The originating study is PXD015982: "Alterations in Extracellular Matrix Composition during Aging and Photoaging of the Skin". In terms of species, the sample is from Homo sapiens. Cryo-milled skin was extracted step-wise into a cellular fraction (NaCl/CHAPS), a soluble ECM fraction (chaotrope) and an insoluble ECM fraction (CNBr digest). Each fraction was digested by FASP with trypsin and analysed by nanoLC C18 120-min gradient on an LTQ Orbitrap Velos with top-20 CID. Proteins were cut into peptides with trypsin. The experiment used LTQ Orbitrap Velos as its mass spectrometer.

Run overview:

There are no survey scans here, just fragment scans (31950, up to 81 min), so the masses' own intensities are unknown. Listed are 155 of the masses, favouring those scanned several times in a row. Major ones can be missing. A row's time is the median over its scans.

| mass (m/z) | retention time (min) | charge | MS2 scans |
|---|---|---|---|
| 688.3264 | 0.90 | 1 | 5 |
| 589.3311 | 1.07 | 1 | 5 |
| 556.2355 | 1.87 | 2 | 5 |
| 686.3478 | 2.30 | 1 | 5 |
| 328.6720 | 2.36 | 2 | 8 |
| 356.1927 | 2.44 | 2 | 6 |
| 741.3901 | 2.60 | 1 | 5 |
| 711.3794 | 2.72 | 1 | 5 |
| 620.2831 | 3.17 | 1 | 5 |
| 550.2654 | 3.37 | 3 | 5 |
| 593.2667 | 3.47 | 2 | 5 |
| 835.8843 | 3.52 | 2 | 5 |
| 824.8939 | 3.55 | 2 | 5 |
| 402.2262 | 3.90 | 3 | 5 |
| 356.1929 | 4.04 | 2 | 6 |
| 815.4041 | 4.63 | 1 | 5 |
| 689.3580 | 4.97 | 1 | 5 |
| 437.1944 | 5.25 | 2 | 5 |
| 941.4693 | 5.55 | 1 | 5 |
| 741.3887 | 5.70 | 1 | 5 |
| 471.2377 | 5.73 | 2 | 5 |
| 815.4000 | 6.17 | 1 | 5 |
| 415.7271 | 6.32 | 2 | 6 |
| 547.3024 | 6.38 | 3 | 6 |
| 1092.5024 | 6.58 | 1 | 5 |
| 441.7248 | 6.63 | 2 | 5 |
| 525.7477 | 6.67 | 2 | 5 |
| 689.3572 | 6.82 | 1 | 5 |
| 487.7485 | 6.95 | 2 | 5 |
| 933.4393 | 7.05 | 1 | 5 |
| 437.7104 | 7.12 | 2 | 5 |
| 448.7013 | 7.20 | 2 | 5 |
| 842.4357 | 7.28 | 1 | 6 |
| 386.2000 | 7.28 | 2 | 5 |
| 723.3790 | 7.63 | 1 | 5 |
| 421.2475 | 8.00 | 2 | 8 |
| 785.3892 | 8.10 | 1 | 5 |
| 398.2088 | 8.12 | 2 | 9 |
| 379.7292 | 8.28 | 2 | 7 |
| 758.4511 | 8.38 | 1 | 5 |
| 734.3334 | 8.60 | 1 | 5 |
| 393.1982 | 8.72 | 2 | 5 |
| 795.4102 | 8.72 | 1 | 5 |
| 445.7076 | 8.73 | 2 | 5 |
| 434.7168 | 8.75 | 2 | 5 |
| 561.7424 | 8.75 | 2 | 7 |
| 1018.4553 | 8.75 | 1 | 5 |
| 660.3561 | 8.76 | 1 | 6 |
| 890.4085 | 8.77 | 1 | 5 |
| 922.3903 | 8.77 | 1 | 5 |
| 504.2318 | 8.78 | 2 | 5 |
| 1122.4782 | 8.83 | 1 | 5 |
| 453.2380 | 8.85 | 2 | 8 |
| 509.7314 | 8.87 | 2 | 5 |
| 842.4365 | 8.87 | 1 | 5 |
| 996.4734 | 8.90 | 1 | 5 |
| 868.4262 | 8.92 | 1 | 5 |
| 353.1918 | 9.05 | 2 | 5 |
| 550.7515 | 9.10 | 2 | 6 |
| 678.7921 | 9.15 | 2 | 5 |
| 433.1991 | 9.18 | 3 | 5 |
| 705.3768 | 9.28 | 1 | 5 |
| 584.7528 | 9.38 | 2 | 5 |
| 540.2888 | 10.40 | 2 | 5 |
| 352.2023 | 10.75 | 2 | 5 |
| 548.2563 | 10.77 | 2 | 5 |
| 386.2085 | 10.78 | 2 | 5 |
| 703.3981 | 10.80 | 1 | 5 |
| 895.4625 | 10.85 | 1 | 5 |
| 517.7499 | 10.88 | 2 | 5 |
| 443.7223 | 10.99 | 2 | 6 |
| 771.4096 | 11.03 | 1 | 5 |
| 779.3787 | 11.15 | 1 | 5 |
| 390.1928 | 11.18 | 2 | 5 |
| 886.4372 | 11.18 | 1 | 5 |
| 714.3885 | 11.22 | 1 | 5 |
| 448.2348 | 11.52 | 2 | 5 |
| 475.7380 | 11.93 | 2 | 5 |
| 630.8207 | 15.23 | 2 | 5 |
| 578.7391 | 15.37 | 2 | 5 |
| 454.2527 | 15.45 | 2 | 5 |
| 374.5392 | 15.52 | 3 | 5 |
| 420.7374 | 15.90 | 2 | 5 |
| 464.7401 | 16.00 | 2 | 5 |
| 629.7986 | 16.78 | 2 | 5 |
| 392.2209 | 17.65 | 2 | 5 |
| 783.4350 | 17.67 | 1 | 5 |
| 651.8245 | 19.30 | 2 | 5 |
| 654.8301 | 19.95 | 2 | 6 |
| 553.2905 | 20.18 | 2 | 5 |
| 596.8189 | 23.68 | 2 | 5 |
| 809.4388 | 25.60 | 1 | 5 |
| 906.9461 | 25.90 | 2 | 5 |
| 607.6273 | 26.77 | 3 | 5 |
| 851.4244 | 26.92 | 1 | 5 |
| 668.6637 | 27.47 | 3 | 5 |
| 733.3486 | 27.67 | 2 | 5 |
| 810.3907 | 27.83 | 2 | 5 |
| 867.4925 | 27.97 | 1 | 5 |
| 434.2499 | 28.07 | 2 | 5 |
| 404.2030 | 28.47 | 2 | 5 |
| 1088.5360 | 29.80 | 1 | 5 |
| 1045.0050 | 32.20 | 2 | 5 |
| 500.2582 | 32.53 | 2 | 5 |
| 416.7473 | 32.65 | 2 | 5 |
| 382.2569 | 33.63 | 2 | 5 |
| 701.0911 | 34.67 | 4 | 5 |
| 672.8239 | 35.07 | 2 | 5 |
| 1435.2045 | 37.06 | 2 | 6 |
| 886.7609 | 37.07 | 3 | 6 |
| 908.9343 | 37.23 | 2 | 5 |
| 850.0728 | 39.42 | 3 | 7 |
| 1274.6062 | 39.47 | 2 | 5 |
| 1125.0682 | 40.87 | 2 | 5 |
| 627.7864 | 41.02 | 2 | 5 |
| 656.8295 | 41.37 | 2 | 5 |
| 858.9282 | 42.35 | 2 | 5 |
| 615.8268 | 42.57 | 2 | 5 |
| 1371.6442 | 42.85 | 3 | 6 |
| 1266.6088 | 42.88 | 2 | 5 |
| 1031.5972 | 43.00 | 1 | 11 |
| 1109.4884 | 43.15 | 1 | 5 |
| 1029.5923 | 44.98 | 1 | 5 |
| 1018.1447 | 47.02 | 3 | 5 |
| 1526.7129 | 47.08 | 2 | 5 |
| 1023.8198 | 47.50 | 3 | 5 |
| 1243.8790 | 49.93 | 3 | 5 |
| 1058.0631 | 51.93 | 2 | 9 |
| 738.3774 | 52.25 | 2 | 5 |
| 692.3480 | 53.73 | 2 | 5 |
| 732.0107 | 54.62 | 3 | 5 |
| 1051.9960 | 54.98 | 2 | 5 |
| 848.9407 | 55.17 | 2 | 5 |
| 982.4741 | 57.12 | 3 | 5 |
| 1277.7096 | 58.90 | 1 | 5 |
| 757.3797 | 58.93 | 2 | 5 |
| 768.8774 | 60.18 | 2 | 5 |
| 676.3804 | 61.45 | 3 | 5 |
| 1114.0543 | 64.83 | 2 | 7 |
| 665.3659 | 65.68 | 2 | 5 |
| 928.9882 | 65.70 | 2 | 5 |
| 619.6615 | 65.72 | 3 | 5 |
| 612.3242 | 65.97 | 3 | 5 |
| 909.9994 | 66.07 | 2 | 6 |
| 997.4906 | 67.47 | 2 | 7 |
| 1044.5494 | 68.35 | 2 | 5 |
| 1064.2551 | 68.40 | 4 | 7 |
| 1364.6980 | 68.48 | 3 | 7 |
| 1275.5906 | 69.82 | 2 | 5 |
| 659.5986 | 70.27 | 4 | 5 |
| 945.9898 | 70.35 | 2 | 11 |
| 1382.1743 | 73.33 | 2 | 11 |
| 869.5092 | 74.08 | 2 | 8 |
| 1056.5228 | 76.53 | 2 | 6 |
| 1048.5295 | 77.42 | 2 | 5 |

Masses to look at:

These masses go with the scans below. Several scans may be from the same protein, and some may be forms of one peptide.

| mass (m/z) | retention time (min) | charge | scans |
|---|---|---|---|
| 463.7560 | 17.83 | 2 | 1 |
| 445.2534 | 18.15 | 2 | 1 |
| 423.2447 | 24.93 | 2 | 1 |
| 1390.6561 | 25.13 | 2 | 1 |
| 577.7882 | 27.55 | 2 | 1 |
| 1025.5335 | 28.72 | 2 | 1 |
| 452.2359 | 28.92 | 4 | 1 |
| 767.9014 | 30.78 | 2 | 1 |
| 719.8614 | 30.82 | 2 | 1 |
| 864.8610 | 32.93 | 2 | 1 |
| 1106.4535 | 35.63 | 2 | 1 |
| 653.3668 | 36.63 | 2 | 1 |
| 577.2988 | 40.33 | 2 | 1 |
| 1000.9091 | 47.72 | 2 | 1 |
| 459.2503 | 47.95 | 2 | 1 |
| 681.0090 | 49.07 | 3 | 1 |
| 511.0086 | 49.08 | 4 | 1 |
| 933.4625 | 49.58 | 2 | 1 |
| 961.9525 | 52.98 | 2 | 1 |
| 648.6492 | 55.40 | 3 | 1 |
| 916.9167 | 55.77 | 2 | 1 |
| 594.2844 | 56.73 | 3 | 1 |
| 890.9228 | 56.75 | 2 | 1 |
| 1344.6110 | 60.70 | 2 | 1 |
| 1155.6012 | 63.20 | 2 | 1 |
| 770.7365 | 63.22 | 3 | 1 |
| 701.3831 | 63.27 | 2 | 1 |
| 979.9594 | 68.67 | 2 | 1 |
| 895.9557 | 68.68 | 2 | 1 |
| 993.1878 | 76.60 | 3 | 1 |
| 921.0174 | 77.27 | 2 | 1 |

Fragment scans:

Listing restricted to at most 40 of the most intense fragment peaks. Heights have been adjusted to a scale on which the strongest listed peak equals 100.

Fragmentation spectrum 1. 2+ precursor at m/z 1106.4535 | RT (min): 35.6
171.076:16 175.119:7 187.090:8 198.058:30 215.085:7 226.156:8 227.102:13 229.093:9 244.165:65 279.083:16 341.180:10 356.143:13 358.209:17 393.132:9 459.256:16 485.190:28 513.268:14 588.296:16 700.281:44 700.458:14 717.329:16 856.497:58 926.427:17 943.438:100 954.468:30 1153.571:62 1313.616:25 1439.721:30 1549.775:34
Top candidate: MM[Oxidation]NNNYDC[Carbamidomethyl]PLPEEETNPK [uncertain]; M[Oxidation]MNNNYDC[Carbamidomethyl]PLPEEETNPK [uncertain]
The fragments leave the site open.
Source protein: Plakophilin-1 (PKP1, Q13835)
Matched peaks under the best match: {"y(2)+": 244.165, "y(3)+": 358.209, "y(4)+": 459.256, "y(5)+": 588.296, "y(8)+": 943.438, "y(10)+": 1153.571, "y(11)+": 1313.616, "b(2)+": 279.083, "y(2)-H2O+": 226.156, "y(3)-NH3+": 341.180, "b(2)-CH4SO+": 215.085, "PE internal": 227.102, "NN internal": 229.093, "PEE internal": 356.143, "PEEE internal": 485.190, "PEEETN internal": 700.281}

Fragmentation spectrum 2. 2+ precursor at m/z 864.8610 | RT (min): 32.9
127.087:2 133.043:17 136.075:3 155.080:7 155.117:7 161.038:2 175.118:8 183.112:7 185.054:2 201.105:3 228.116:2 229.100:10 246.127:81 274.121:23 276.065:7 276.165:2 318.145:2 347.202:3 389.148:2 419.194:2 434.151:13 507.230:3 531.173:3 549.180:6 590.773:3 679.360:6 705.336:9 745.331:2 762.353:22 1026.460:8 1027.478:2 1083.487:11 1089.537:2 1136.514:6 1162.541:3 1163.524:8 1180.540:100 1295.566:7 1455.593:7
Top candidate: C[Carbamidomethyl]LC[Carbamidomethyl]DPGYTGPTC[Carbamidomethyl]ATR [secure]
Source protein: Tenascin-X (TNXB, P22105)
Matched peaks: {"y(1)+": 175.118, "y(2)+": 276.165, "y(3)+": 347.202, "y(4)+": 507.230, "y(6)+": 705.336, "y(7)+": 762.353, "y(9)+": 1026.460, "y(10)+": 1083.487, "y(11)+": 1180.540, "y(11)++": 590.773, "y(12)+": 1295.566, "y(13)+": 1455.593, "b(2)+": 274.121, "b(3)+": 434.151, "b(4)+": 549.180, "y(7)-NH3+": 745.331, "b(4)-H2O+": 531.173, "a(1)+": 133.043, "a(2)+": 246.127, "PG-CO internal": 127.087, "PG internal": 155.080, "C[Carbamidomethyl]D internal": 276.065, "PGY internal": 318.145, "LC[Carbamidomethyl]D internal": 389.148, "PGYT internal": 419.194, "immonium Y": 136.075}

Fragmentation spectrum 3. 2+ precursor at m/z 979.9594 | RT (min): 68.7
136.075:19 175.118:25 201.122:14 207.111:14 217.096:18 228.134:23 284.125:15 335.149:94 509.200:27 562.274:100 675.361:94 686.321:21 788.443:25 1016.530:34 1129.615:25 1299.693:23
Top candidate: [Gln->pyro-Glu]-QYFSSSM[Oxidation]LNNIINLC[Carbamidomethyl]R [secure]
Source protein: Plakophilin-1 (PKP1, Q13835)
Matched peaks: {"y(1)+": 175.118, "y(2)+": 335.149, "y(4)+": 562.274, "y(5)+": 675.361, "y(6)+": 788.443, "y(8)+": 1016.530, "y(9)+": 1129.615, "b(4)+": 509.200, "LN internal": 228.134, "immonium Y": 136.075}

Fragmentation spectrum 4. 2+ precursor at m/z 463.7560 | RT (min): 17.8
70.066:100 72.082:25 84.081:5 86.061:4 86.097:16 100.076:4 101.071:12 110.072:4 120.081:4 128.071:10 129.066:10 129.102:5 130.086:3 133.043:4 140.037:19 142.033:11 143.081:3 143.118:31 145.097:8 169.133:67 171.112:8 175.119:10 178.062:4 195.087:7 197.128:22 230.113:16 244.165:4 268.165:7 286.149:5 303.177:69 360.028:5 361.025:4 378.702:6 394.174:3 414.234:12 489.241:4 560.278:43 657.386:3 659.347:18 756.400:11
Top candidate: AVPVAADQR [secure]
Source protein: Tenascin-X (TNXB, P22105)
Matched peaks: {"y(1)+": 175.119, "y(2)+": 303.177, "y(4)+": 489.241, "y(5)+": 560.278, "y(6)+": 659.347, "y(7)+": 756.400, "y(7)++": 378.702, "b(2)+": 171.112, "b(3)+": 268.165, "y(2)-NH3+": 286.149, "a(2)+": 143.118, "AA internal": 143.081, "VP-CO internal": 169.133, "VP internal": 197.128, "immonium P": 70.066, "immonium V": 72.082, "immonium Q": 101.071}

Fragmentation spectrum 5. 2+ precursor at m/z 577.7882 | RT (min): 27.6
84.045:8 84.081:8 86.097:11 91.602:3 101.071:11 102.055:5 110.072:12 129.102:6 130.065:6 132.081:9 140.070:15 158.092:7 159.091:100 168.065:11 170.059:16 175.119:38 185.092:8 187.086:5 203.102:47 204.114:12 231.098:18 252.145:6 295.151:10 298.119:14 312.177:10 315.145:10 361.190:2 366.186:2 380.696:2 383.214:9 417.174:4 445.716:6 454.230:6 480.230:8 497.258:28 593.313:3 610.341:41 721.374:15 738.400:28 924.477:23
Top candidate: TEWQLNAHR [secure]
Source protein: Collagen alpha-1(XII) chain (COL12A1, Q99715)
Matched peaks: {"y(1)+": 175.119, "y(2)+": 312.177, "y(3)+": 383.214, "y(4)+": 497.258, "y(5)+": 610.341, "y(6)+": 738.400, "y(7)+": 924.477, "b(2)+": 231.098, "b(3)+": 417.174, "y(1)-NH3+": 158.092, "y(2)-NH3+": 295.151, "y(3)-NH3+": 366.186, "y(4)-NH3+": 480.230, "y(5)-NH3+": 593.313, "y(6)-NH3+": 721.374, "y(6)-NH3++": 361.190, "y(7)-NH3++": 454.230, "a(2)+": 203.102, "WQ internal": 315.145, "immonium E-H2O": 84.045, "immonium L/I": 86.097, "immonium Q": 101.071, "immonium E": 102.055, "immonium H": 110.072, "immonium W": 159.091}

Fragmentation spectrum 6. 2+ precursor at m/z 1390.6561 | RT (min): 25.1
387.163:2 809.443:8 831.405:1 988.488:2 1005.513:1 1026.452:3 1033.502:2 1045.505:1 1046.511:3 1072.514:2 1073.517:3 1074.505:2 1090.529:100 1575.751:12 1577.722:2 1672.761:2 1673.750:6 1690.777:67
Top candidate: unassigned

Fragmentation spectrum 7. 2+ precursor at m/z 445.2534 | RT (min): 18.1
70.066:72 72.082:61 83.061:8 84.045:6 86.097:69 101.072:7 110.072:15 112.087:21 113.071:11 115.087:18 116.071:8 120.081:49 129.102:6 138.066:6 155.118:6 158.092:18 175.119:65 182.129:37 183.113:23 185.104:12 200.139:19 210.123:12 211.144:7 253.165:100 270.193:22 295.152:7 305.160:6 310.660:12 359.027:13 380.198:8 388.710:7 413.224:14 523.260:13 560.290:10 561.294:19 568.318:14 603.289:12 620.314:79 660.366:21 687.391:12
Top candidate: LRPSNFR [secure]
Source protein: Tenascin (TNC, P24821) (or a close relative)
Matched peaks: {"y(1)+": 175.119, "y(4)+": 523.260, "y(5)+": 620.314, "y(5)++": 310.660, "y(6)++": 388.710, "b(2)+": 270.193, "b(5)+": 568.318, "y(1)-NH3+": 158.092, "y(2)-NH3+": 305.160, "y(5)-NH3+": 603.289, "y(6)-NH3++": 380.198, "b(2)-NH3+": 253.165, "immonium P": 70.066, "immonium L/I": 86.097, "immonium R-NH3": 112.087, "immonium F": 120.081}

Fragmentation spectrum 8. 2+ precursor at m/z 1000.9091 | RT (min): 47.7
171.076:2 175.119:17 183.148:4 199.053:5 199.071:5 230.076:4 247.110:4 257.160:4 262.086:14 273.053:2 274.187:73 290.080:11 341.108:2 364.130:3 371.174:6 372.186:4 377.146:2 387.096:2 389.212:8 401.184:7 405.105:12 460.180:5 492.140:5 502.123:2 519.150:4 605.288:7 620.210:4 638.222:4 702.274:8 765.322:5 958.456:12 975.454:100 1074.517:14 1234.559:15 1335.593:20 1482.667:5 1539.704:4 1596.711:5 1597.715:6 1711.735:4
Top candidate: C[Carbamidomethyl]EDGGFTC[Carbamidomethyl]VPLC[Carbamidomethyl]SEDVR [secure]
Source protein: CCN family member 5 (CCN5, O76076)
Matched peaks: {"y(1)+": 175.119, "y(2)+": 274.187, "y(3)+": 389.212, "y(5)+": 605.288, "y(6)+": 765.322, "y(8)+": 975.454, "y(9)+": 1074.517, "y(10)+": 1234.559, "y(11)+": 1335.593, "y(12)+": 1482.667, "y(14)+": 1596.711, "y(15)+": 1711.735, "b(2)+": 290.080, "b(3)+": 405.105, "b(5)+": 519.150, "y(2)-NH3+": 257.160, "y(3)-NH3+": 372.186, "b(3)-H2O+": 387.096, "a(2)+": 262.086, "DGG internal": 230.076, "PLC[Carbamidomethyl] internal": 371.174, "DGGF internal": 377.146, "C[Carbamidomethyl]SED internal": 492.140, "PLC[Carbamidomethyl]SED internal": 702.274, "y(14)+ 13C": 1597.715}

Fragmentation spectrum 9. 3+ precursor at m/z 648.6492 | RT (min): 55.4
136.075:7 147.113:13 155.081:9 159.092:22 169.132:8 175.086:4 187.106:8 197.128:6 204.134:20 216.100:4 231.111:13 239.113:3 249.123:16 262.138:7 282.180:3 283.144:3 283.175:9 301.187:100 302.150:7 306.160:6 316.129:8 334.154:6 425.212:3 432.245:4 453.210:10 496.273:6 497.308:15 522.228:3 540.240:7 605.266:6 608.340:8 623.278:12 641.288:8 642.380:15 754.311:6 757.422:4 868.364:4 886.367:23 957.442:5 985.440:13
Top candidate: DVTHSTMNVFWEPVPGK [secure]
Source protein: Collagen alpha-1(XII) chain (COL12A1, Q99715)
Matched peaks: {"y(1)+": 147.113, "y(2)+": 204.134, "y(3)+": 301.187, "y(5)+": 497.308, "b(4)+": 453.210, "b(5)+": 540.240, "b(6)+": 641.288, "b(8)+": 886.367, "b(9)+": 985.440, "y(3)-H2O+": 283.175, "y(6)-H2O+": 608.340, "b(5)-H2O+": 522.228, "b(6)-H2O+": 623.278, "b(7)-H2O+": 754.311, "b(8)-H2O+": 868.364, "a(2)+": 187.106, "a(4)+": 425.212, "a(9)+": 957.442, "PG internal": 155.081, "PV-CO internal": 169.132, "PV internal": 197.128, "TH internal": 239.113, "FW-CO internal": 306.160, "WE internal": 316.129, "FW internal": 334.154, "immonium W": 159.092}

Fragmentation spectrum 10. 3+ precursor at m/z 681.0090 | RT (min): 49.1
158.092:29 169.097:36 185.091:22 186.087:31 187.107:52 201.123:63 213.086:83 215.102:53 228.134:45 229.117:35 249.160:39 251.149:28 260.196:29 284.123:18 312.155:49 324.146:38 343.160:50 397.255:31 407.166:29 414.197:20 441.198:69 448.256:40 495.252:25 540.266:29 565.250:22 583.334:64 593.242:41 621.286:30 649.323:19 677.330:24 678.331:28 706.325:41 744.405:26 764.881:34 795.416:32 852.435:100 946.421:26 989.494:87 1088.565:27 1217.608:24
Top candidate: VDINAPDVEVHGPDWHLK [secure]
Source protein: Neuroblast differentiation-associated protein AHNAK (AHNAK, Q09666)
Matched peaks: {"y(2)+": 260.196, "y(3)+": 397.255, "y(4)+": 583.334, "y(6)+": 795.416, "y(7)+": 852.435, "y(8)+": 989.494, "y(8)++": 495.252, "y(9)+": 1088.565, "y(10)+": 1217.608, "y(13)++": 764.881, "b(2)+": 215.102, "a(2)+": 187.107, "APD internal": 284.123, "PDV internal": 312.155, "DIN internal": 343.160, "HGPD internal": 407.166, "DINA internal": 414.197, "PDVE internal": 441.198, "PDVEV internal": 540.266}

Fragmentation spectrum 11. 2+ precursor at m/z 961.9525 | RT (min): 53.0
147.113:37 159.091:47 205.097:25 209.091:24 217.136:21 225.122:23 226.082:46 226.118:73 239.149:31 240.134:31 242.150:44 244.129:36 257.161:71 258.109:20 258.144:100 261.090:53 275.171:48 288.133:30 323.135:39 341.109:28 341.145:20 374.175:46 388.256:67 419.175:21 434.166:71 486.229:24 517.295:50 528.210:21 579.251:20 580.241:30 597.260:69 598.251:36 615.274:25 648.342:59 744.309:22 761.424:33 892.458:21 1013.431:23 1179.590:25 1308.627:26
Top candidate: ENDKQETWMLMELQK [secure]
Source protein: Desmoplakin (DSP, P15924)
Matched peaks: {"y(1)+": 147.113, "y(2)+": 275.171, "y(3)+": 388.256, "y(4)+": 517.295, "y(5)+": 648.342, "y(6)+": 761.424, "y(7)+": 892.458, "y(9)+": 1179.590, "y(10)+": 1308.627, "b(5)+": 615.274, "b(6)+": 744.309, "y(2)-H2O+": 257.161, "y(2)-NH3+": 258.144, "b(2)-H2O+": 226.082, "b(3)-H2O+": 341.109, "b(5)-H2O+": 597.260, "b(5)-NH3+": 598.251, "b(8)-H2O+": 1013.431, "LQ internal": 242.150, "DK internal": 244.129, "QE internal": 258.109, "ME internal": 261.090, "TW internal": 288.133, "LME internal": 374.175, "TWM internal": 419.175, "NDKQ internal": 486.229, "immonium W": 159.091}

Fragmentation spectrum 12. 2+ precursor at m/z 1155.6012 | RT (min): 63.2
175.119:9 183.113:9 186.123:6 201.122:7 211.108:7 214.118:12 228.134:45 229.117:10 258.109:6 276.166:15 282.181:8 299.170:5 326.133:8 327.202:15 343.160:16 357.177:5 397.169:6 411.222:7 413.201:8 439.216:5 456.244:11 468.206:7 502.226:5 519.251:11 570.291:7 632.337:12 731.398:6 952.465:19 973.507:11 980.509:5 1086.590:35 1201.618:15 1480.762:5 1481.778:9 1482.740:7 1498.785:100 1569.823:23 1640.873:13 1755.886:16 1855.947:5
Top candidate: LNVEVDAAPTVDLNQVLNETR [secure]
Source protein: Keratin, type I cuticular Ha3-I (KRT33A, O76009) (or a close relative)
Matched peaks: {"y(1)+": 175.119, "y(2)+": 276.166, "y(4)+": 519.251, "y(5)+": 632.337, "y(6)+": 731.398, "y(8)+": 973.507, "y(9)+": 1086.590, "y(10)+": 1201.618, "y(13)+": 1498.785, "y(14)+": 1569.823, "y(15)+": 1640.873, "y(16)+": 1755.886, "b(2)+": 228.134, "b(3)+": 327.202, "b(4)+": 456.244, "y(4)-NH3+": 502.226, "y(13)-H2O+": 1480.762, "b(2)-NH3+": 211.108, "b(4)-NH3+": 439.216, "TV-H2O internal": 183.113, "NV-CO internal": 186.123, "TV internal": 201.122, "NV internal": 214.118, "VE internal": 229.117, "DAA internal": 258.109, "NVE internal": 343.160, "LNE internal": 357.177, "PTVD internal": 413.201, "y(13)-H2O+ 13C": 1481.778}

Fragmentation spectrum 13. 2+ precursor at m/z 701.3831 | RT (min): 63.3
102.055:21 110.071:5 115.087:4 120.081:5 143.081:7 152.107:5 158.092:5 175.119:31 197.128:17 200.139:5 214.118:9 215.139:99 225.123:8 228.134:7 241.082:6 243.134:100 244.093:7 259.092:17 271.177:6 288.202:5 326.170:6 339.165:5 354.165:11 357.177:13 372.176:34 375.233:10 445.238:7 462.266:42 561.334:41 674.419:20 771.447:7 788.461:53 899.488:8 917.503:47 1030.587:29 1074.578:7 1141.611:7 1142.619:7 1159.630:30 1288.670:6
Top candidate: LEELENLVSSLR [secure]
Source protein: Tenascin (TNC, P24821)
Matched peaks: {"y(1)+": 175.119, "y(2)+": 288.202, "y(3)+": 375.233, "y(4)+": 462.266, "y(5)+": 561.334, "y(6)+": 674.419, "y(7)+": 788.461, "y(8)+": 917.503, "y(9)+": 1030.587, "y(10)+": 1159.630, "y(11)+": 1288.670, "b(2)+": 243.134, "b(3)+": 372.176, "y(1)-NH3+": 158.092, "y(2)-NH3+": 271.177, "y(4)-NH3+": 445.238, "y(8)-H2O+": 899.488, "y(10)-H2O+": 1141.611, "b(2)-H2O+": 225.123, "b(3)-H2O+": 354.165, "a(2)+": 215.139, "NL-CO internal": 200.139, "NL internal": 228.134, "EE-H2O internal": 241.082, "EN internal": 244.093, "EE internal": 259.092, "LEN-H2O internal": 339.165, "LEN internal": 357.177, "immonium E": 102.055, "y(10)-H2O+ 13C": 1142.619}

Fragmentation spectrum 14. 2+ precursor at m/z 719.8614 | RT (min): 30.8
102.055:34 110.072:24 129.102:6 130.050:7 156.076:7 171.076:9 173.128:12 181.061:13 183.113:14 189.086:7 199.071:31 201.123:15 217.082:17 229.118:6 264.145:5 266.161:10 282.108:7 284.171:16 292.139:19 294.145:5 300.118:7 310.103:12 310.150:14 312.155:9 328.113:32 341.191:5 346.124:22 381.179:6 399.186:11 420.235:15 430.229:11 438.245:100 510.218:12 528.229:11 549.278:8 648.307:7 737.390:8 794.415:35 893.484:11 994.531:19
Top candidate: ESEVTVGGLEPGHK [secure]
Source protein: Tenascin-X (TNXB, P22105)
Matched peaks: {"y(2)+": 284.171, "y(3)+": 341.191, "y(4)+": 438.245, "y(7)+": 737.390, "y(8)+": 794.415, "y(9)+": 893.484, "y(10)+": 994.531, "b(2)+": 217.082, "b(3)+": 346.124, "y(1)-H2O+": 129.102, "y(2)-H2O+": 266.161, "y(4)-H2O+": 420.235, "y(5)-H2O+": 549.278, "b(2)-H2O+": 199.071, "b(3)-H2O+": 328.113, "b(5)-H2O+": 528.229, "a(1)+": 102.055, "a(2)+": 189.086, "VT-CO internal": 173.128, "VT-H2O internal": 183.113, "VT internal": 201.123, "EV internal": 229.118, "PGH internal": 292.139, "immonium H": 110.072}

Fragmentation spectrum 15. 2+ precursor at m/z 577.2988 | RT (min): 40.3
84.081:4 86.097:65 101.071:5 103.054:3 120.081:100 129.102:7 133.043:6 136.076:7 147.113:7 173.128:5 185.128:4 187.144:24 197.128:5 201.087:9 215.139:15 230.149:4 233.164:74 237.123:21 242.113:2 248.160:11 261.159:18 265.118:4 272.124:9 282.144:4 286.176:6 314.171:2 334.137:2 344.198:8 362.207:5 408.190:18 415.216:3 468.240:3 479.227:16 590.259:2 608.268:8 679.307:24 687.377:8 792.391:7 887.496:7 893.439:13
Top candidate: FITLAEAC[Carbamidomethyl]TK [secure]
Source protein: Desmocollin-3 (DSC3, Q14574)
Matched peaks: {"y(1)+": 147.113, "y(2)+": 248.160, "y(3)+": 408.190, "y(4)+": 479.227, "y(5)+": 608.268, "y(6)+": 679.307, "y(7)+": 792.391, "y(8)+": 893.439, "b(2)+": 261.159, "b(3)+": 362.207, "y(1)-H2O+": 129.102, "y(2)-H2O+": 230.149, "y(5)-H2O+": 590.259, "b(3)-H2O+": 344.198, "a(2)+": 233.164, "LA internal": 185.128, "IT-CO internal": 187.144, "IT-H2O internal": 197.128, "AE internal": 201.087, "IT internal": 215.139, "AEA internal": 272.124, "TLA internal": 286.176, "LAE internal": 314.171, "TLAE internal": 415.216, "immonium K-NH3": 84.081, "immonium L/I": 86.097, "immonium F": 120.081, "immonium C(cam)": 133.043}

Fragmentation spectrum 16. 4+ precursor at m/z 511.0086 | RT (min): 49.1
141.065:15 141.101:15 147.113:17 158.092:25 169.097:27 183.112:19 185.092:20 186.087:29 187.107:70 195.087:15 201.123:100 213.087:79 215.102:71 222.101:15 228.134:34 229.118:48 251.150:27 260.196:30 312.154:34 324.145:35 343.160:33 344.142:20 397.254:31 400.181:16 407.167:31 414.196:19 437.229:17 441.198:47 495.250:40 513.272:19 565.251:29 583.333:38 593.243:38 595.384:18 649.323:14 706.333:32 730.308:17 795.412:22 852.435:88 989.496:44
Same neutral mass as scan 10, at another charge and at about the same time. Recurring here: scan 10's b(2)+, y(2)+, y(3)+, y(4)+, y(6)+, y(7)+, y(8)+ and y(8)++.
Top candidate: VDINAPDVEVHGPDWHLK [secure]
Source protein: Neuroblast differentiation-associated protein AHNAK (AHNAK, Q09666)
Matched peaks: {"y(1)+": 147.113, "y(2)+": 260.196, "y(3)+": 397.254, "y(4)+": 583.333, "y(6)+": 795.412, "y(7)+": 852.435, "y(8)+": 989.496, "y(8)++": 495.250, "b(2)+": 215.102, "a(2)+": 187.107, "PDV internal": 312.154, "DIN internal": 343.160, "DVE internal": 344.142, "HGPD internal": 407.167, "DINA internal": 414.196, "WHL internal": 437.229, "PDVE internal": 441.198}

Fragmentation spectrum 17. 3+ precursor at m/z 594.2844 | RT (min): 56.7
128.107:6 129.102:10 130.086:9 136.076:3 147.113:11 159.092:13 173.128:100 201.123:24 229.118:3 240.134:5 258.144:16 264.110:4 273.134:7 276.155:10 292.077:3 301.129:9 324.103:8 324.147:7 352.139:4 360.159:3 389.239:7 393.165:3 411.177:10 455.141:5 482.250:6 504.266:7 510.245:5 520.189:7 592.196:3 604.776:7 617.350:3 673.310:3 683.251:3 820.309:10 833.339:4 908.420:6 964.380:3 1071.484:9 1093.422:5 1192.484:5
Top candidate: SLVSWHYC[Carbamidomethyl]MIDIEK [secure]
Source protein: Desmoplakin (DSP, P15924)
Matched peaks: {"y(1)+": 147.113, "y(2)+": 276.155, "y(3)+": 389.239, "y(4)+": 504.266, "y(5)+": 617.350, "y(7)+": 908.420, "y(8)+": 1071.484, "y(9)++": 604.776, "b(2)+": 201.123, "y(1)-H2O+": 129.102, "y(1)-NH3+": 130.086, "y(2)-H2O+": 258.144, "a(2)+": 173.128, "ID internal": 229.118, "HY-CO internal": 273.134, "C[Carbamidomethyl]M internal": 292.077, "HY internal": 301.129, "YC[Carbamidomethyl] internal": 324.103, "WH internal": 324.147, "MID internal": 360.159, "SWH-H2O internal": 393.165, "SWH internal": 411.177, "YC[Carbamidomethyl]M internal": 455.141, "VSWH internal": 510.245, "C[Carbamidomethyl]MID internal": 520.189, "HYC[Carbamidomethyl]M internal": 592.196, "immonium Y": 136.076, "immonium W": 159.092}

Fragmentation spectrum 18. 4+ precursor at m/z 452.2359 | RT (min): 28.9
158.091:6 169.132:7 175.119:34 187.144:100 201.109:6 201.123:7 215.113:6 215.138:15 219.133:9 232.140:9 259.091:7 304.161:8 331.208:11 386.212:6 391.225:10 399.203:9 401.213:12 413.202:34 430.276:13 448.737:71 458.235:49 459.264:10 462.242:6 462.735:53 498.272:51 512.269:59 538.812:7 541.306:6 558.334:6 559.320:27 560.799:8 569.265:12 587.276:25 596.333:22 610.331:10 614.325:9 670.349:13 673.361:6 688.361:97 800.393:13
Top candidate: DRDGRPQVVPVEGPER [secure]
Source protein: Tenascin-X (TNXB, P22105)
Matched peaks: {"y(1)+": 175.119, "y(2)+": 304.161, "y(3)+": 401.213, "y(3)++": 201.109, "y(4)+": 458.235, "y(5)+": 587.276, "b(7)++": 413.202, "b(8)++": 462.735, "b(9)++": 512.269, "b(10)++": 560.799, "b(11)++": 610.331, "y(1)-NH3+": 158.091, "y(5)-H2O+": 569.265, "y(12)-NH3++": 673.361}

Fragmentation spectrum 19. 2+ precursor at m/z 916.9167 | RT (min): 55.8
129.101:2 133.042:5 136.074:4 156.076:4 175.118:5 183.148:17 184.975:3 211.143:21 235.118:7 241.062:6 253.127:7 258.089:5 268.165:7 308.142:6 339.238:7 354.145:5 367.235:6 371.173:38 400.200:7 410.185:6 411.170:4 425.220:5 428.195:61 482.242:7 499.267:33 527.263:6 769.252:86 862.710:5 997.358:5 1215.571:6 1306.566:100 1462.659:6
Top candidate: C[Carbamidomethyl]PLGVPLVLDGC[Carbamidomethyl]GC[Carbamidomethyl]C[Carbamidomethyl]R [probable]
Source protein: CCN family member 5 (CCN5, O76076)
Matched peaks: {"y(1)+": 175.118, "y(6)+": 769.252, "y(8)+": 997.358, "y(11)+": 1306.566, "y(13)+": 1462.659, "b(2)+": 258.089, "b(3)+": 371.173, "b(4)+": 428.195, "b(5)+": 527.263, "b(4)-H2O+": 410.185, "a(1)+": 133.042, "a(4)+": 400.200, "a(5)+": 499.267, "PL-CO internal": 183.148, "PL internal": 211.143, "PLG internal": 268.165, "PLGV internal": 367.235}

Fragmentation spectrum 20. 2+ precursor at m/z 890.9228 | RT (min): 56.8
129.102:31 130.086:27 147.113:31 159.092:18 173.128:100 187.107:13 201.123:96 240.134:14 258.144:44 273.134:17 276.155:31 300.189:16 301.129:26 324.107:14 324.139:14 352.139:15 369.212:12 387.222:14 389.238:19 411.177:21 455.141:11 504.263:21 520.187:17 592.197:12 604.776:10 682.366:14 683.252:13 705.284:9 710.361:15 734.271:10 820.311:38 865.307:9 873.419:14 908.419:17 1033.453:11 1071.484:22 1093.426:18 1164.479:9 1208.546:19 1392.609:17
The same neutral mass as scan 17, in a different charge state and at about the same time. Recurring here: scan 17's b(2)+, y(1)+, y(2)+, y(3)+, y(4)+, y(7)+, y(8)+ and y(9)++.
Top candidate: SLVSWHYC[Carbamidomethyl]MIDIEK [secure]
Source protein: Desmoplakin (DSP, P15924)
Matched peaks: {"y(1)+": 147.113, "y(2)+": 276.155, "y(3)+": 389.238, "y(4)+": 504.263, "y(7)+": 908.419, "y(8)+": 1071.484, "y(9)+": 1208.546, "y(9)++": 604.776, "b(2)+": 201.123, "b(3)+": 300.189, "b(4)+": 387.222, "b(6)+": 710.361, "b(7)+": 873.419, "b(8)+": 1033.453, "b(11)+": 1392.609, "y(1)-H2O+": 129.102, "y(1)-NH3+": 130.086, "y(2)-H2O+": 258.144, "b(4)-H2O+": 369.212, "a(2)+": 173.128, "a(6)+": 682.366, "VS internal": 187.107, "HY-CO internal": 273.134, "HY internal": 301.129, "SWH internal": 411.177, "YC[Carbamidomethyl]M internal": 455.141, "C[Carbamidomethyl]MID internal": 520.187, "HYC[Carbamidomethyl]M internal": 592.197, "immonium W": 159.092}

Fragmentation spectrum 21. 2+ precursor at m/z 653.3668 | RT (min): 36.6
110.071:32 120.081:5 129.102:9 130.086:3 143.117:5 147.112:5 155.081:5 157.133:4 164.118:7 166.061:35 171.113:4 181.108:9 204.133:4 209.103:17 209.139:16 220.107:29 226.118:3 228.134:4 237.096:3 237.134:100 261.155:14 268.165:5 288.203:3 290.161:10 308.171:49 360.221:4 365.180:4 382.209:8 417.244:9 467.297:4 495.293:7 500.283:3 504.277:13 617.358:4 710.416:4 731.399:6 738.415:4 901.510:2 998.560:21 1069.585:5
Top candidate: VHAPGLNLSGVGGK [secure]
Source protein: Neuroblast differentiation-associated protein AHNAK (AHNAK, Q09666)
Matched peaks: {"y(1)+": 147.112, "y(2)+": 204.133, "y(3)+": 261.155, "y(4)+": 360.221, "y(5)+": 417.244, "y(6)+": 504.277, "y(7)+": 617.358, "y(8)+": 731.399, "y(10)+": 901.510, "y(11)+": 998.560, "b(2)+": 237.134, "b(3)+": 308.171, "y(1)-H2O+": 129.102, "y(1)-NH3+": 130.086, "b(3)-H2O+": 290.161, "a(2)+": 209.139, "GL-CO internal": 143.117, "PG internal": 155.081, "GL internal": 171.113, "HA-CO internal": 181.108, "HA internal": 209.103, "APG internal": 226.118, "LN internal": 228.134, "PGL internal": 268.165, "PGLN internal": 382.209, "PGLNL internal": 495.293, "immonium H": 110.071}

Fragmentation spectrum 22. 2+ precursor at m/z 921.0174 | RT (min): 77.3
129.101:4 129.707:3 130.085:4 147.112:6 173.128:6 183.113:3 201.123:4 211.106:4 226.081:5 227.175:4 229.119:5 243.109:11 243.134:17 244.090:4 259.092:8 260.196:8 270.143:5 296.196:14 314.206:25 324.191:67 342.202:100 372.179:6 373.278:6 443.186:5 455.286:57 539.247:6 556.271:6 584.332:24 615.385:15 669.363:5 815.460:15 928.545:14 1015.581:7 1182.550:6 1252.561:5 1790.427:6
Top candidate: [Formyl]-LSLLEELSLAENQLLK [probable]
Source protein: Mimecan (OGN, P20774)
Matched peaks: {"y(1)+": 147.112, "y(2)+": 260.196, "y(3)+": 373.278, "y(5)+": 615.385, "y(7)+": 815.460, "y(8)+": 928.545, "y(9)+": 1015.581, "b(2)+": 229.119, "b(3)+": 342.202, "b(4)+": 455.286, "b(5)+": 584.332, "y(1)-H2O+": 129.101, "y(1)-NH3+": 130.085, "b(2)-H2O+": 211.106, "b(3)-H2O+": 324.191, "a(2)+": 201.123, "a(3)+": 314.206, "LL internal": 227.175, "NQ internal": 243.109, "LE internal": 243.134, "EE internal": 259.092, "AENQ internal": 443.186}

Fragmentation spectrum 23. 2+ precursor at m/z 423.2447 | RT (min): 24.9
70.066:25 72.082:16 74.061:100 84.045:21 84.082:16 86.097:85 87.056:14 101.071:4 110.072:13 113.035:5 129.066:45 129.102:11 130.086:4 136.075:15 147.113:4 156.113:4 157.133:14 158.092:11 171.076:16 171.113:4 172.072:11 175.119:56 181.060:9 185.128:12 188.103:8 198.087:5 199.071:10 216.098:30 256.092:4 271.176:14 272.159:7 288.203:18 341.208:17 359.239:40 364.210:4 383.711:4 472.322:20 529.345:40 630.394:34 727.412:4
Top candidate: TNTGLALR [secure]
Source protein: von Willebrand factor (VWF, P04275)
Matched peaks: {"y(1)+": 175.119, "y(2)+": 288.203, "y(3)+": 359.239, "y(4)+": 472.322, "y(5)+": 529.345, "y(6)+": 630.394, "b(2)+": 216.098, "y(1)-NH3+": 158.092, "y(2)-NH3+": 271.176, "y(7)-NH3+": 727.412, "y(7)-NH3++": 364.210, "b(2)-H2O+": 198.087, "b(2)-NH3+": 199.071, "a(1)+": 74.061, "a(2)+": 188.103, "LA-CO internal": 157.133, "GL internal": 171.113, "LA internal": 185.128, "TGL internal": 272.159, "immonium L/I": 86.097, "immonium N": 87.056}

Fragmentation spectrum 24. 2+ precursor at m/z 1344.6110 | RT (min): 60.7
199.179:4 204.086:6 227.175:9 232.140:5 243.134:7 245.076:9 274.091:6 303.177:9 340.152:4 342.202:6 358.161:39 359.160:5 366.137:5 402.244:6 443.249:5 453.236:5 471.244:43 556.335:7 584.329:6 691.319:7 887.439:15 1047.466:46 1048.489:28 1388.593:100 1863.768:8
Top candidate: ILDELLQTC[Carbamidomethyl]VDPEDC[Carbamidomethyl]PVC[Carbamidomethyl]EVAGR [probable]
Source protein: von Willebrand factor (VWF, P04275)
Matched peaks: {"y(2)+": 232.140, "y(3)+": 303.177, "y(4)+": 402.244, "y(6)+": 691.319, "y(8)+": 887.439, "y(9)+": 1047.466, "y(12)+": 1388.593, "y(16)+": 1863.768, "b(2)+": 227.175, "b(3)+": 342.202, "b(4)+": 471.244, "b(5)+": 584.329, "b(4)-H2O+": 453.236, "a(2)+": 199.179, "a(4)+": 443.249, "a(5)+": 556.335, "EL internal": 243.134, "DE internal": 245.076, "LDE-H2O internal": 340.152, "LDE internal": 358.161}

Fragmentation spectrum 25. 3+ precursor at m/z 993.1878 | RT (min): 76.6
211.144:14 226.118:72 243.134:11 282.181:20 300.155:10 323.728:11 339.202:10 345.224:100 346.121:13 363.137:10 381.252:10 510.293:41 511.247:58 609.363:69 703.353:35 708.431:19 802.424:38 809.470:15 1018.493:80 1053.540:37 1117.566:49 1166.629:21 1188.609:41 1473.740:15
Top candidate: PLAVEVVTEDLPQLGDLAVSEVGWDGLR [secure]
Source protein: Tenascin (TNC, P24821)
Matched peaks: {"y(3)+": 345.224, "y(6)+": 703.353, "y(7)+": 802.424, "y(9)+": 1018.493, "y(10)+": 1117.566, "y(11)+": 1188.609, "y(14)+": 1473.740, "b(2)+": 211.144, "b(3)+": 282.181, "b(4)+": 381.252, "b(5)+": 510.293, "b(6)+": 609.363, "b(7)+": 708.431, "b(8)+": 809.470, "b(10)+": 1053.540, "b(11)+": 1166.629, "PQ internal": 226.118, "AVE internal": 300.155, "LPQ internal": 339.202}

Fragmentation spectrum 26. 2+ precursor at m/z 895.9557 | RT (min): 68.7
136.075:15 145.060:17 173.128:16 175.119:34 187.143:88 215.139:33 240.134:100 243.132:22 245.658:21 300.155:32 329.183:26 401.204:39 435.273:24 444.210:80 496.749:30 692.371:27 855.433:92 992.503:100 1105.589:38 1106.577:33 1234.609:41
Top candidate: [Carbamyl]-TIADLELHYQEFIR [probable]
Source protein: Desmoplakin (DSP, P15924)
Matched peaks: {"y(1)+": 175.119, "y(3)+": 435.273, "y(5)+": 692.371, "y(6)+": 855.433, "y(7)+": 992.503, "y(7)++": 496.749, "y(8)+": 1105.589, "y(9)+": 1234.609, "b(1)+": 145.060, "b(3)+": 329.183, "b(4)+": 444.210, "b(2)-H2O+": 240.134, "LE-CO internal": 215.139, "LE internal": 243.132, "IAD internal": 300.155, "immonium Y": 136.075}

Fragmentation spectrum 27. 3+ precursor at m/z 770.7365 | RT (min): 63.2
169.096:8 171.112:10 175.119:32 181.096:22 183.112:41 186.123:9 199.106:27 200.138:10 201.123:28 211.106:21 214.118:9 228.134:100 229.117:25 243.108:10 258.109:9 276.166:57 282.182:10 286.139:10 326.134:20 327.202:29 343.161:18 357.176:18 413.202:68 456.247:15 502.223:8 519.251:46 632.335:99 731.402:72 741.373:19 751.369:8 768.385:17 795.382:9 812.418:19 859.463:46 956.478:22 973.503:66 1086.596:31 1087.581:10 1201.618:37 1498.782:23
Same neutral mass as scan 12, in a different charge state and at about the same time. Recurring here: that scan's y(2)+, y(4)+, y(5)+, y(6)+, y(8)+, y(9)+, y(10)+ and y(13)+.
Top candidate: LNVEVDAAPTVDLNQVLNETR [secure]
Source protein: Keratin, type I cuticular Ha3-I (KRT33A, O76009) (or a close relative)
Matched peaks: {"y(1)+": 175.119, "y(2)+": 276.166, "y(4)+": 519.251, "y(5)+": 632.335, "y(6)+": 731.402, "y(7)+": 859.463, "y(8)+": 973.503, "y(9)+": 1086.596, "y(10)+": 1201.618, "y(13)+": 1498.782, "b(2)+": 228.134, "b(3)+": 327.202, "b(4)+": 456.247, "b(7)+": 741.373, "b(8)+": 812.418, "y(4)-NH3+": 502.223, "y(8)-NH3+": 956.478, "b(2)-NH3+": 211.106, "b(8)-NH3+": 795.382, "a(2)+": 200.138, "AP internal": 169.096, "PT-CO internal": 171.112, "PT-H2O internal": 181.096, "TV-H2O internal": 183.112, "NV-CO internal": 186.123, "PT internal": 199.106, "TV internal": 201.123, "NV internal": 214.118, "VE internal": 229.117, "NQ internal": 243.108, "DAA internal": 258.109, "VDA internal": 286.139, "NVE internal": 343.161, "LNE internal": 357.176, "PTVD internal": 413.202}

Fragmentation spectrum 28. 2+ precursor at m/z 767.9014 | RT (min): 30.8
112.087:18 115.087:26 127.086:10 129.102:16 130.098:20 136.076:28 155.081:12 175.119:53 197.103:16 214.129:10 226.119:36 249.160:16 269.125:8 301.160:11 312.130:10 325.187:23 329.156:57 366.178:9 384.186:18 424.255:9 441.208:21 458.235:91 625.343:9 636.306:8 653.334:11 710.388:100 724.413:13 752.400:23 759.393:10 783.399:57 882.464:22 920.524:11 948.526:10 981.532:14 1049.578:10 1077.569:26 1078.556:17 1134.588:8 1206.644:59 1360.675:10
Top candidate: DGRPQVVPVEGPER [secure]
Source protein: Tenascin-X (TNXB, P22105)
Matched peaks: {"y(1)+": 175.119, "y(4)+": 458.235, "y(7)+": 783.399, "y(8)+": 882.464, "y(9)+": 981.532, "y(11)+": 1206.644, "y(13)++": 710.388, "b(3)+": 329.156, "b(6)+": 653.334, "b(7)+": 752.400, "b(9)+": 948.526, "b(10)+": 1077.569, "b(11)+": 1134.588, "b(13)+": 1360.675, "y(3)-NH3+": 384.186, "y(4)-NH3+": 441.208, "b(3)-NH3+": 312.130, "b(6)-NH3+": 636.306, "a(3)+": 301.160, "a(6)+": 625.343, "a(7)+": 724.413, "a(9)+": 920.524, "a(10)+": 1049.578, "parent-NH3++": 759.393, "GP-CO internal": 127.086, "GP internal": 155.081, "GR internal": 214.129, "PQ internal": 226.119, "PQV internal": 325.187, "PQVV internal": 424.255, "immonium R-NH3": 112.087}

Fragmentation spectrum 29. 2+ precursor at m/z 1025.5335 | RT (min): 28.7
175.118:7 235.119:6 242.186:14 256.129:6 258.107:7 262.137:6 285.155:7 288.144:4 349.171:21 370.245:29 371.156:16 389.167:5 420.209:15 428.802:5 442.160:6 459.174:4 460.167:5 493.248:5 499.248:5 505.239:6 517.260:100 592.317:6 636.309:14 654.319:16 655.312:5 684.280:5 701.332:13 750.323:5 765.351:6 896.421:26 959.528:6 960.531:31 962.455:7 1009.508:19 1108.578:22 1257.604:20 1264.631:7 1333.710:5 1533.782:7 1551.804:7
Top candidate: LKQESDQLVLNQHPASDK [secure]
Source protein: Desmoplakin (DSP, P15924)
Matched peaks: {"y(2)+": 262.137, "y(3)+": 349.171, "y(4)+": 420.209, "y(5)+": 517.260, "y(6)+": 654.319, "y(8)+": 896.421, "y(9)+": 1009.508, "y(10)+": 1108.578, "b(2)+": 242.186, "b(3)+": 370.245, "y(5)-H2O+": 499.248, "y(6)-H2O+": 636.309, "y(7)-NH3+": 765.351, "HP internal": 235.119, "PAS internal": 256.129, "QE internal": 258.107, "PASD internal": 371.156, "QESD internal": 460.167, "LNQH internal": 493.248}

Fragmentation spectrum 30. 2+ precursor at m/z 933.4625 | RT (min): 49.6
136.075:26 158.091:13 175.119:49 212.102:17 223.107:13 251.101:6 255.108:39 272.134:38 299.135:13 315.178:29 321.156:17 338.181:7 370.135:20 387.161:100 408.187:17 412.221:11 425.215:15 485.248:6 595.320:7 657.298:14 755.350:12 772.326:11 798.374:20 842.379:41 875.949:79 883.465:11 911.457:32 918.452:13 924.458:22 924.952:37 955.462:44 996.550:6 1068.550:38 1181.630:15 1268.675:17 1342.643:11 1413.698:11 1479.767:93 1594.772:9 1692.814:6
Top candidate: DRDPNSLLISC[Carbamidomethyl]AVSYR [secure]
Source protein: Tenascin-X (TNXB, P22105)
Matched peaks: {"y(1)+": 175.119, "y(2)+": 338.181, "y(3)+": 425.215, "y(5)+": 595.320, "y(6)+": 755.350, "y(7)+": 842.379, "y(8)+": 955.462, "y(9)+": 1068.550, "y(10)+": 1181.630, "y(11)+": 1268.675, "y(13)+": 1479.767, "y(14)+": 1594.772, "y(15)++": 875.949, "b(2)+": 272.134, "b(3)+": 387.161, "b(7)+": 798.374, "b(8)+": 911.457, "b(12)+": 1342.643, "y(1)-NH3+": 158.091, "y(2)-NH3+": 321.156, "y(3)-NH3+": 408.187, "b(2)-NH3+": 255.108, "b(3)-NH3+": 370.135, "a(8)+": 883.465, "parent-H2O++": 924.458, "parent-NH3++": 924.952, "PN internal": 212.102, "SY-CO internal": 223.107, "SY internal": 251.101, "PNS internal": 299.135, "PNSL internal": 412.221, "immonium Y": 136.075}

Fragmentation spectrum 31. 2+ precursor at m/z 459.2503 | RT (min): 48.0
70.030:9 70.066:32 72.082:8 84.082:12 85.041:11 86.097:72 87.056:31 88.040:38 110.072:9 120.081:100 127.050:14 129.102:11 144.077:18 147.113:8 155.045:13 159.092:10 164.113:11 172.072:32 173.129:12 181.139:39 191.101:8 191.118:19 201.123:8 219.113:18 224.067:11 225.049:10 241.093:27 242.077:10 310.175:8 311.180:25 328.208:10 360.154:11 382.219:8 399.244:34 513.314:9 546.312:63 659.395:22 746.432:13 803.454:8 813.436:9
Top candidate: NGSLFAFR[Label:13C(6)] [secure]
Source protein: Vitronectin (VTN, P04004)
Matched peaks: {"y(1)+": 181.139, "y(2)+": 328.208, "y(3)+": 399.244, "y(4)+": 546.312, "y(5)+": 659.395, "y(6)+": 746.432, "y(7)+": 803.454, "b(2)+": 172.072, "y(1)-NH3+": 164.113, "y(2)-NH3+": 311.180, "y(3)-NH3+": 382.219, "b(2)-NH3+": 155.045, "b(3)-H2O+": 241.093, "b(3)-NH3+": 242.077, "a(1)+": 87.056, "a(2)+": 144.077, "SL-CO internal": 173.129, "FA-CO internal": 191.118, "SL internal": 201.123, "FA internal": 219.113, "immonium L/I": 86.097, "immonium F": 120.081}

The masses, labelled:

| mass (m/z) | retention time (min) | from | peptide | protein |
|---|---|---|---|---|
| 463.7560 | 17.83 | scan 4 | AVPVAADQR | TNXB |
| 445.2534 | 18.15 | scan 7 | LRPSNFR | TNC (or a close relative) |
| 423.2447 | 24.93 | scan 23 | TNTGLALR | VWF |
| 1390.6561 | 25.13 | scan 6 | unassigned | - |
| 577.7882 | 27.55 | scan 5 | TEWQLNAHR | COL12A1 |
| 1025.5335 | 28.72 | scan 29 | LKQESDQLVLNQHPASDK | DSP |
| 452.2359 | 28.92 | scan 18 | DRDGRPQVVPVEGPER | TNXB |
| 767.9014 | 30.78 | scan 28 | DGRPQVVPVEGPER | TNXB |
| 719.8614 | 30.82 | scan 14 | ESEVTVGGLEPGHK | TNXB |
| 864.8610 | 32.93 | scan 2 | C[Carbamidomethyl]LC[Carbamidomethyl]DPGYTGPTC[Carbamidomethyl]ATR | TNXB |
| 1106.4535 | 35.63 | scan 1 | MM[Oxidation]NNNYDC[Carbamidomethyl]PLPEEETNPK (site uncertain) | PKP1 |
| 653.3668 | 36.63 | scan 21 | VHAPGLNLSGVGGK | AHNAK |
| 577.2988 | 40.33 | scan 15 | FITLAEAC[Carbamidomethyl]TK | DSC3 |
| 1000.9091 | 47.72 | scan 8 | C[Carbamidomethyl]EDGGFTC[Carbamidomethyl]VPLC[Carbamidomethyl]SEDVR | CCN5 |
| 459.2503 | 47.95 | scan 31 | NGSLFAFR[Label:13C(6)] | VTN |
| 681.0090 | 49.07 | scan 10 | VDINAPDVEVHGPDWHLK | AHNAK |
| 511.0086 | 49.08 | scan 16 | VDINAPDVEVHGPDWHLK | AHNAK |
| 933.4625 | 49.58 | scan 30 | DRDPNSLLISC[Carbamidomethyl]AVSYR | TNXB |
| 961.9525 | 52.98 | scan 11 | ENDKQETWMLMELQK | DSP |
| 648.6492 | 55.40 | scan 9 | DVTHSTMNVFWEPVPGK | COL12A1 |
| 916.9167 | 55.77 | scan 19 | C[Carbamidomethyl]PLGVPLVLDGC[Carbamidomethyl]GC[Carbamidomethyl]C[Carbamidomethyl]R | CCN5 |
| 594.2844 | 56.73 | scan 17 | SLVSWHYC[Carbamidomethyl]MIDIEK | DSP |
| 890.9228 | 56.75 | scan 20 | SLVSWHYC[Carbamidomethyl]MIDIEK | DSP |
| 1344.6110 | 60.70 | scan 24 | ILDELLQTC[Carbamidomethyl]VDPEDC[Carbamidomethyl]PVC[Carbamidomethyl]EVAGR | VWF |
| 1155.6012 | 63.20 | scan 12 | LNVEVDAAPTVDLNQVLNETR | KRT33A (or a close relative) |
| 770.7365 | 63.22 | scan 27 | LNVEVDAAPTVDLNQVLNETR | KRT33A (or a close relative) |
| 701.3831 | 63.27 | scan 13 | LEELENLVSSLR | TNC |
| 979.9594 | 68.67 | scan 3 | [Gln->pyro-Glu]-QYFSSSM[Oxidation]LNNIINLC[Carbamidomethyl]R | PKP1 |
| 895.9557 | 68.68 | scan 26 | [Carbamyl]-TIADLELHYQEFIR | DSP |
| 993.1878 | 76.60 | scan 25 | PLAVEVVTEDLPQLGDLAVSEVGWDGLR | TNC |
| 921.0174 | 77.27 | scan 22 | [Formyl]-LSLLEELSLAENQLLK | OGN |

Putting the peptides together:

- Scans 1 and 3: 2 peptides of Plakophilin-1 (PKP1, Q13835). These scans cover residues 521-538 and 678-693 of its 747 residues.
- Scans 2, 4, 14, 18, 28 and 30: 6 peptides of Tenascin-X (TNXB, P22105). These scans cover residues 636-650, 1195-1210, 1422-1435, 3492-3500 and 4172-4187 of its 4244 residues.
- Scans 5 and 9: 2 peptides of Collagen alpha-1(XII) chain (COL12A1, Q99715). These scans cover residues 1249-1257 and 1576-1592 of its 3063 residues.
- Scans 7, 13 and 25: 3 peptides of Tenascin (TNC, P24821). These scans cover residues 126-137, 1337-1364 and 2186-2192 of its 2201 residues. 1 of the peptides could also come from a close relative.
- Scans 8 and 19: 2 peptides of CCN family member 5 (CCN5, O76076). These scans cover residues 39-54 and 123-139 of its 250 residues.
- Scans 10, 16 and 21: 2 peptides of Neuroblast differentiation-associated protein AHNAK (AHNAK, Q09666). These scans cover residues 1492-1509 and 5324-5337 of its 5890 residues.
- Scans 11, 17, 20, 26 and 29: 4 peptides of Desmoplakin (DSP, P15924). These scans cover residues 329-346, 546-559, 579-592 and 660-674 of its 2871 residues.
- Scans 23 and 24: 2 peptides of von Willebrand factor (VWF, P04275). These scans cover residues 1182-1204 and 1576-1583 of its 2813 residues.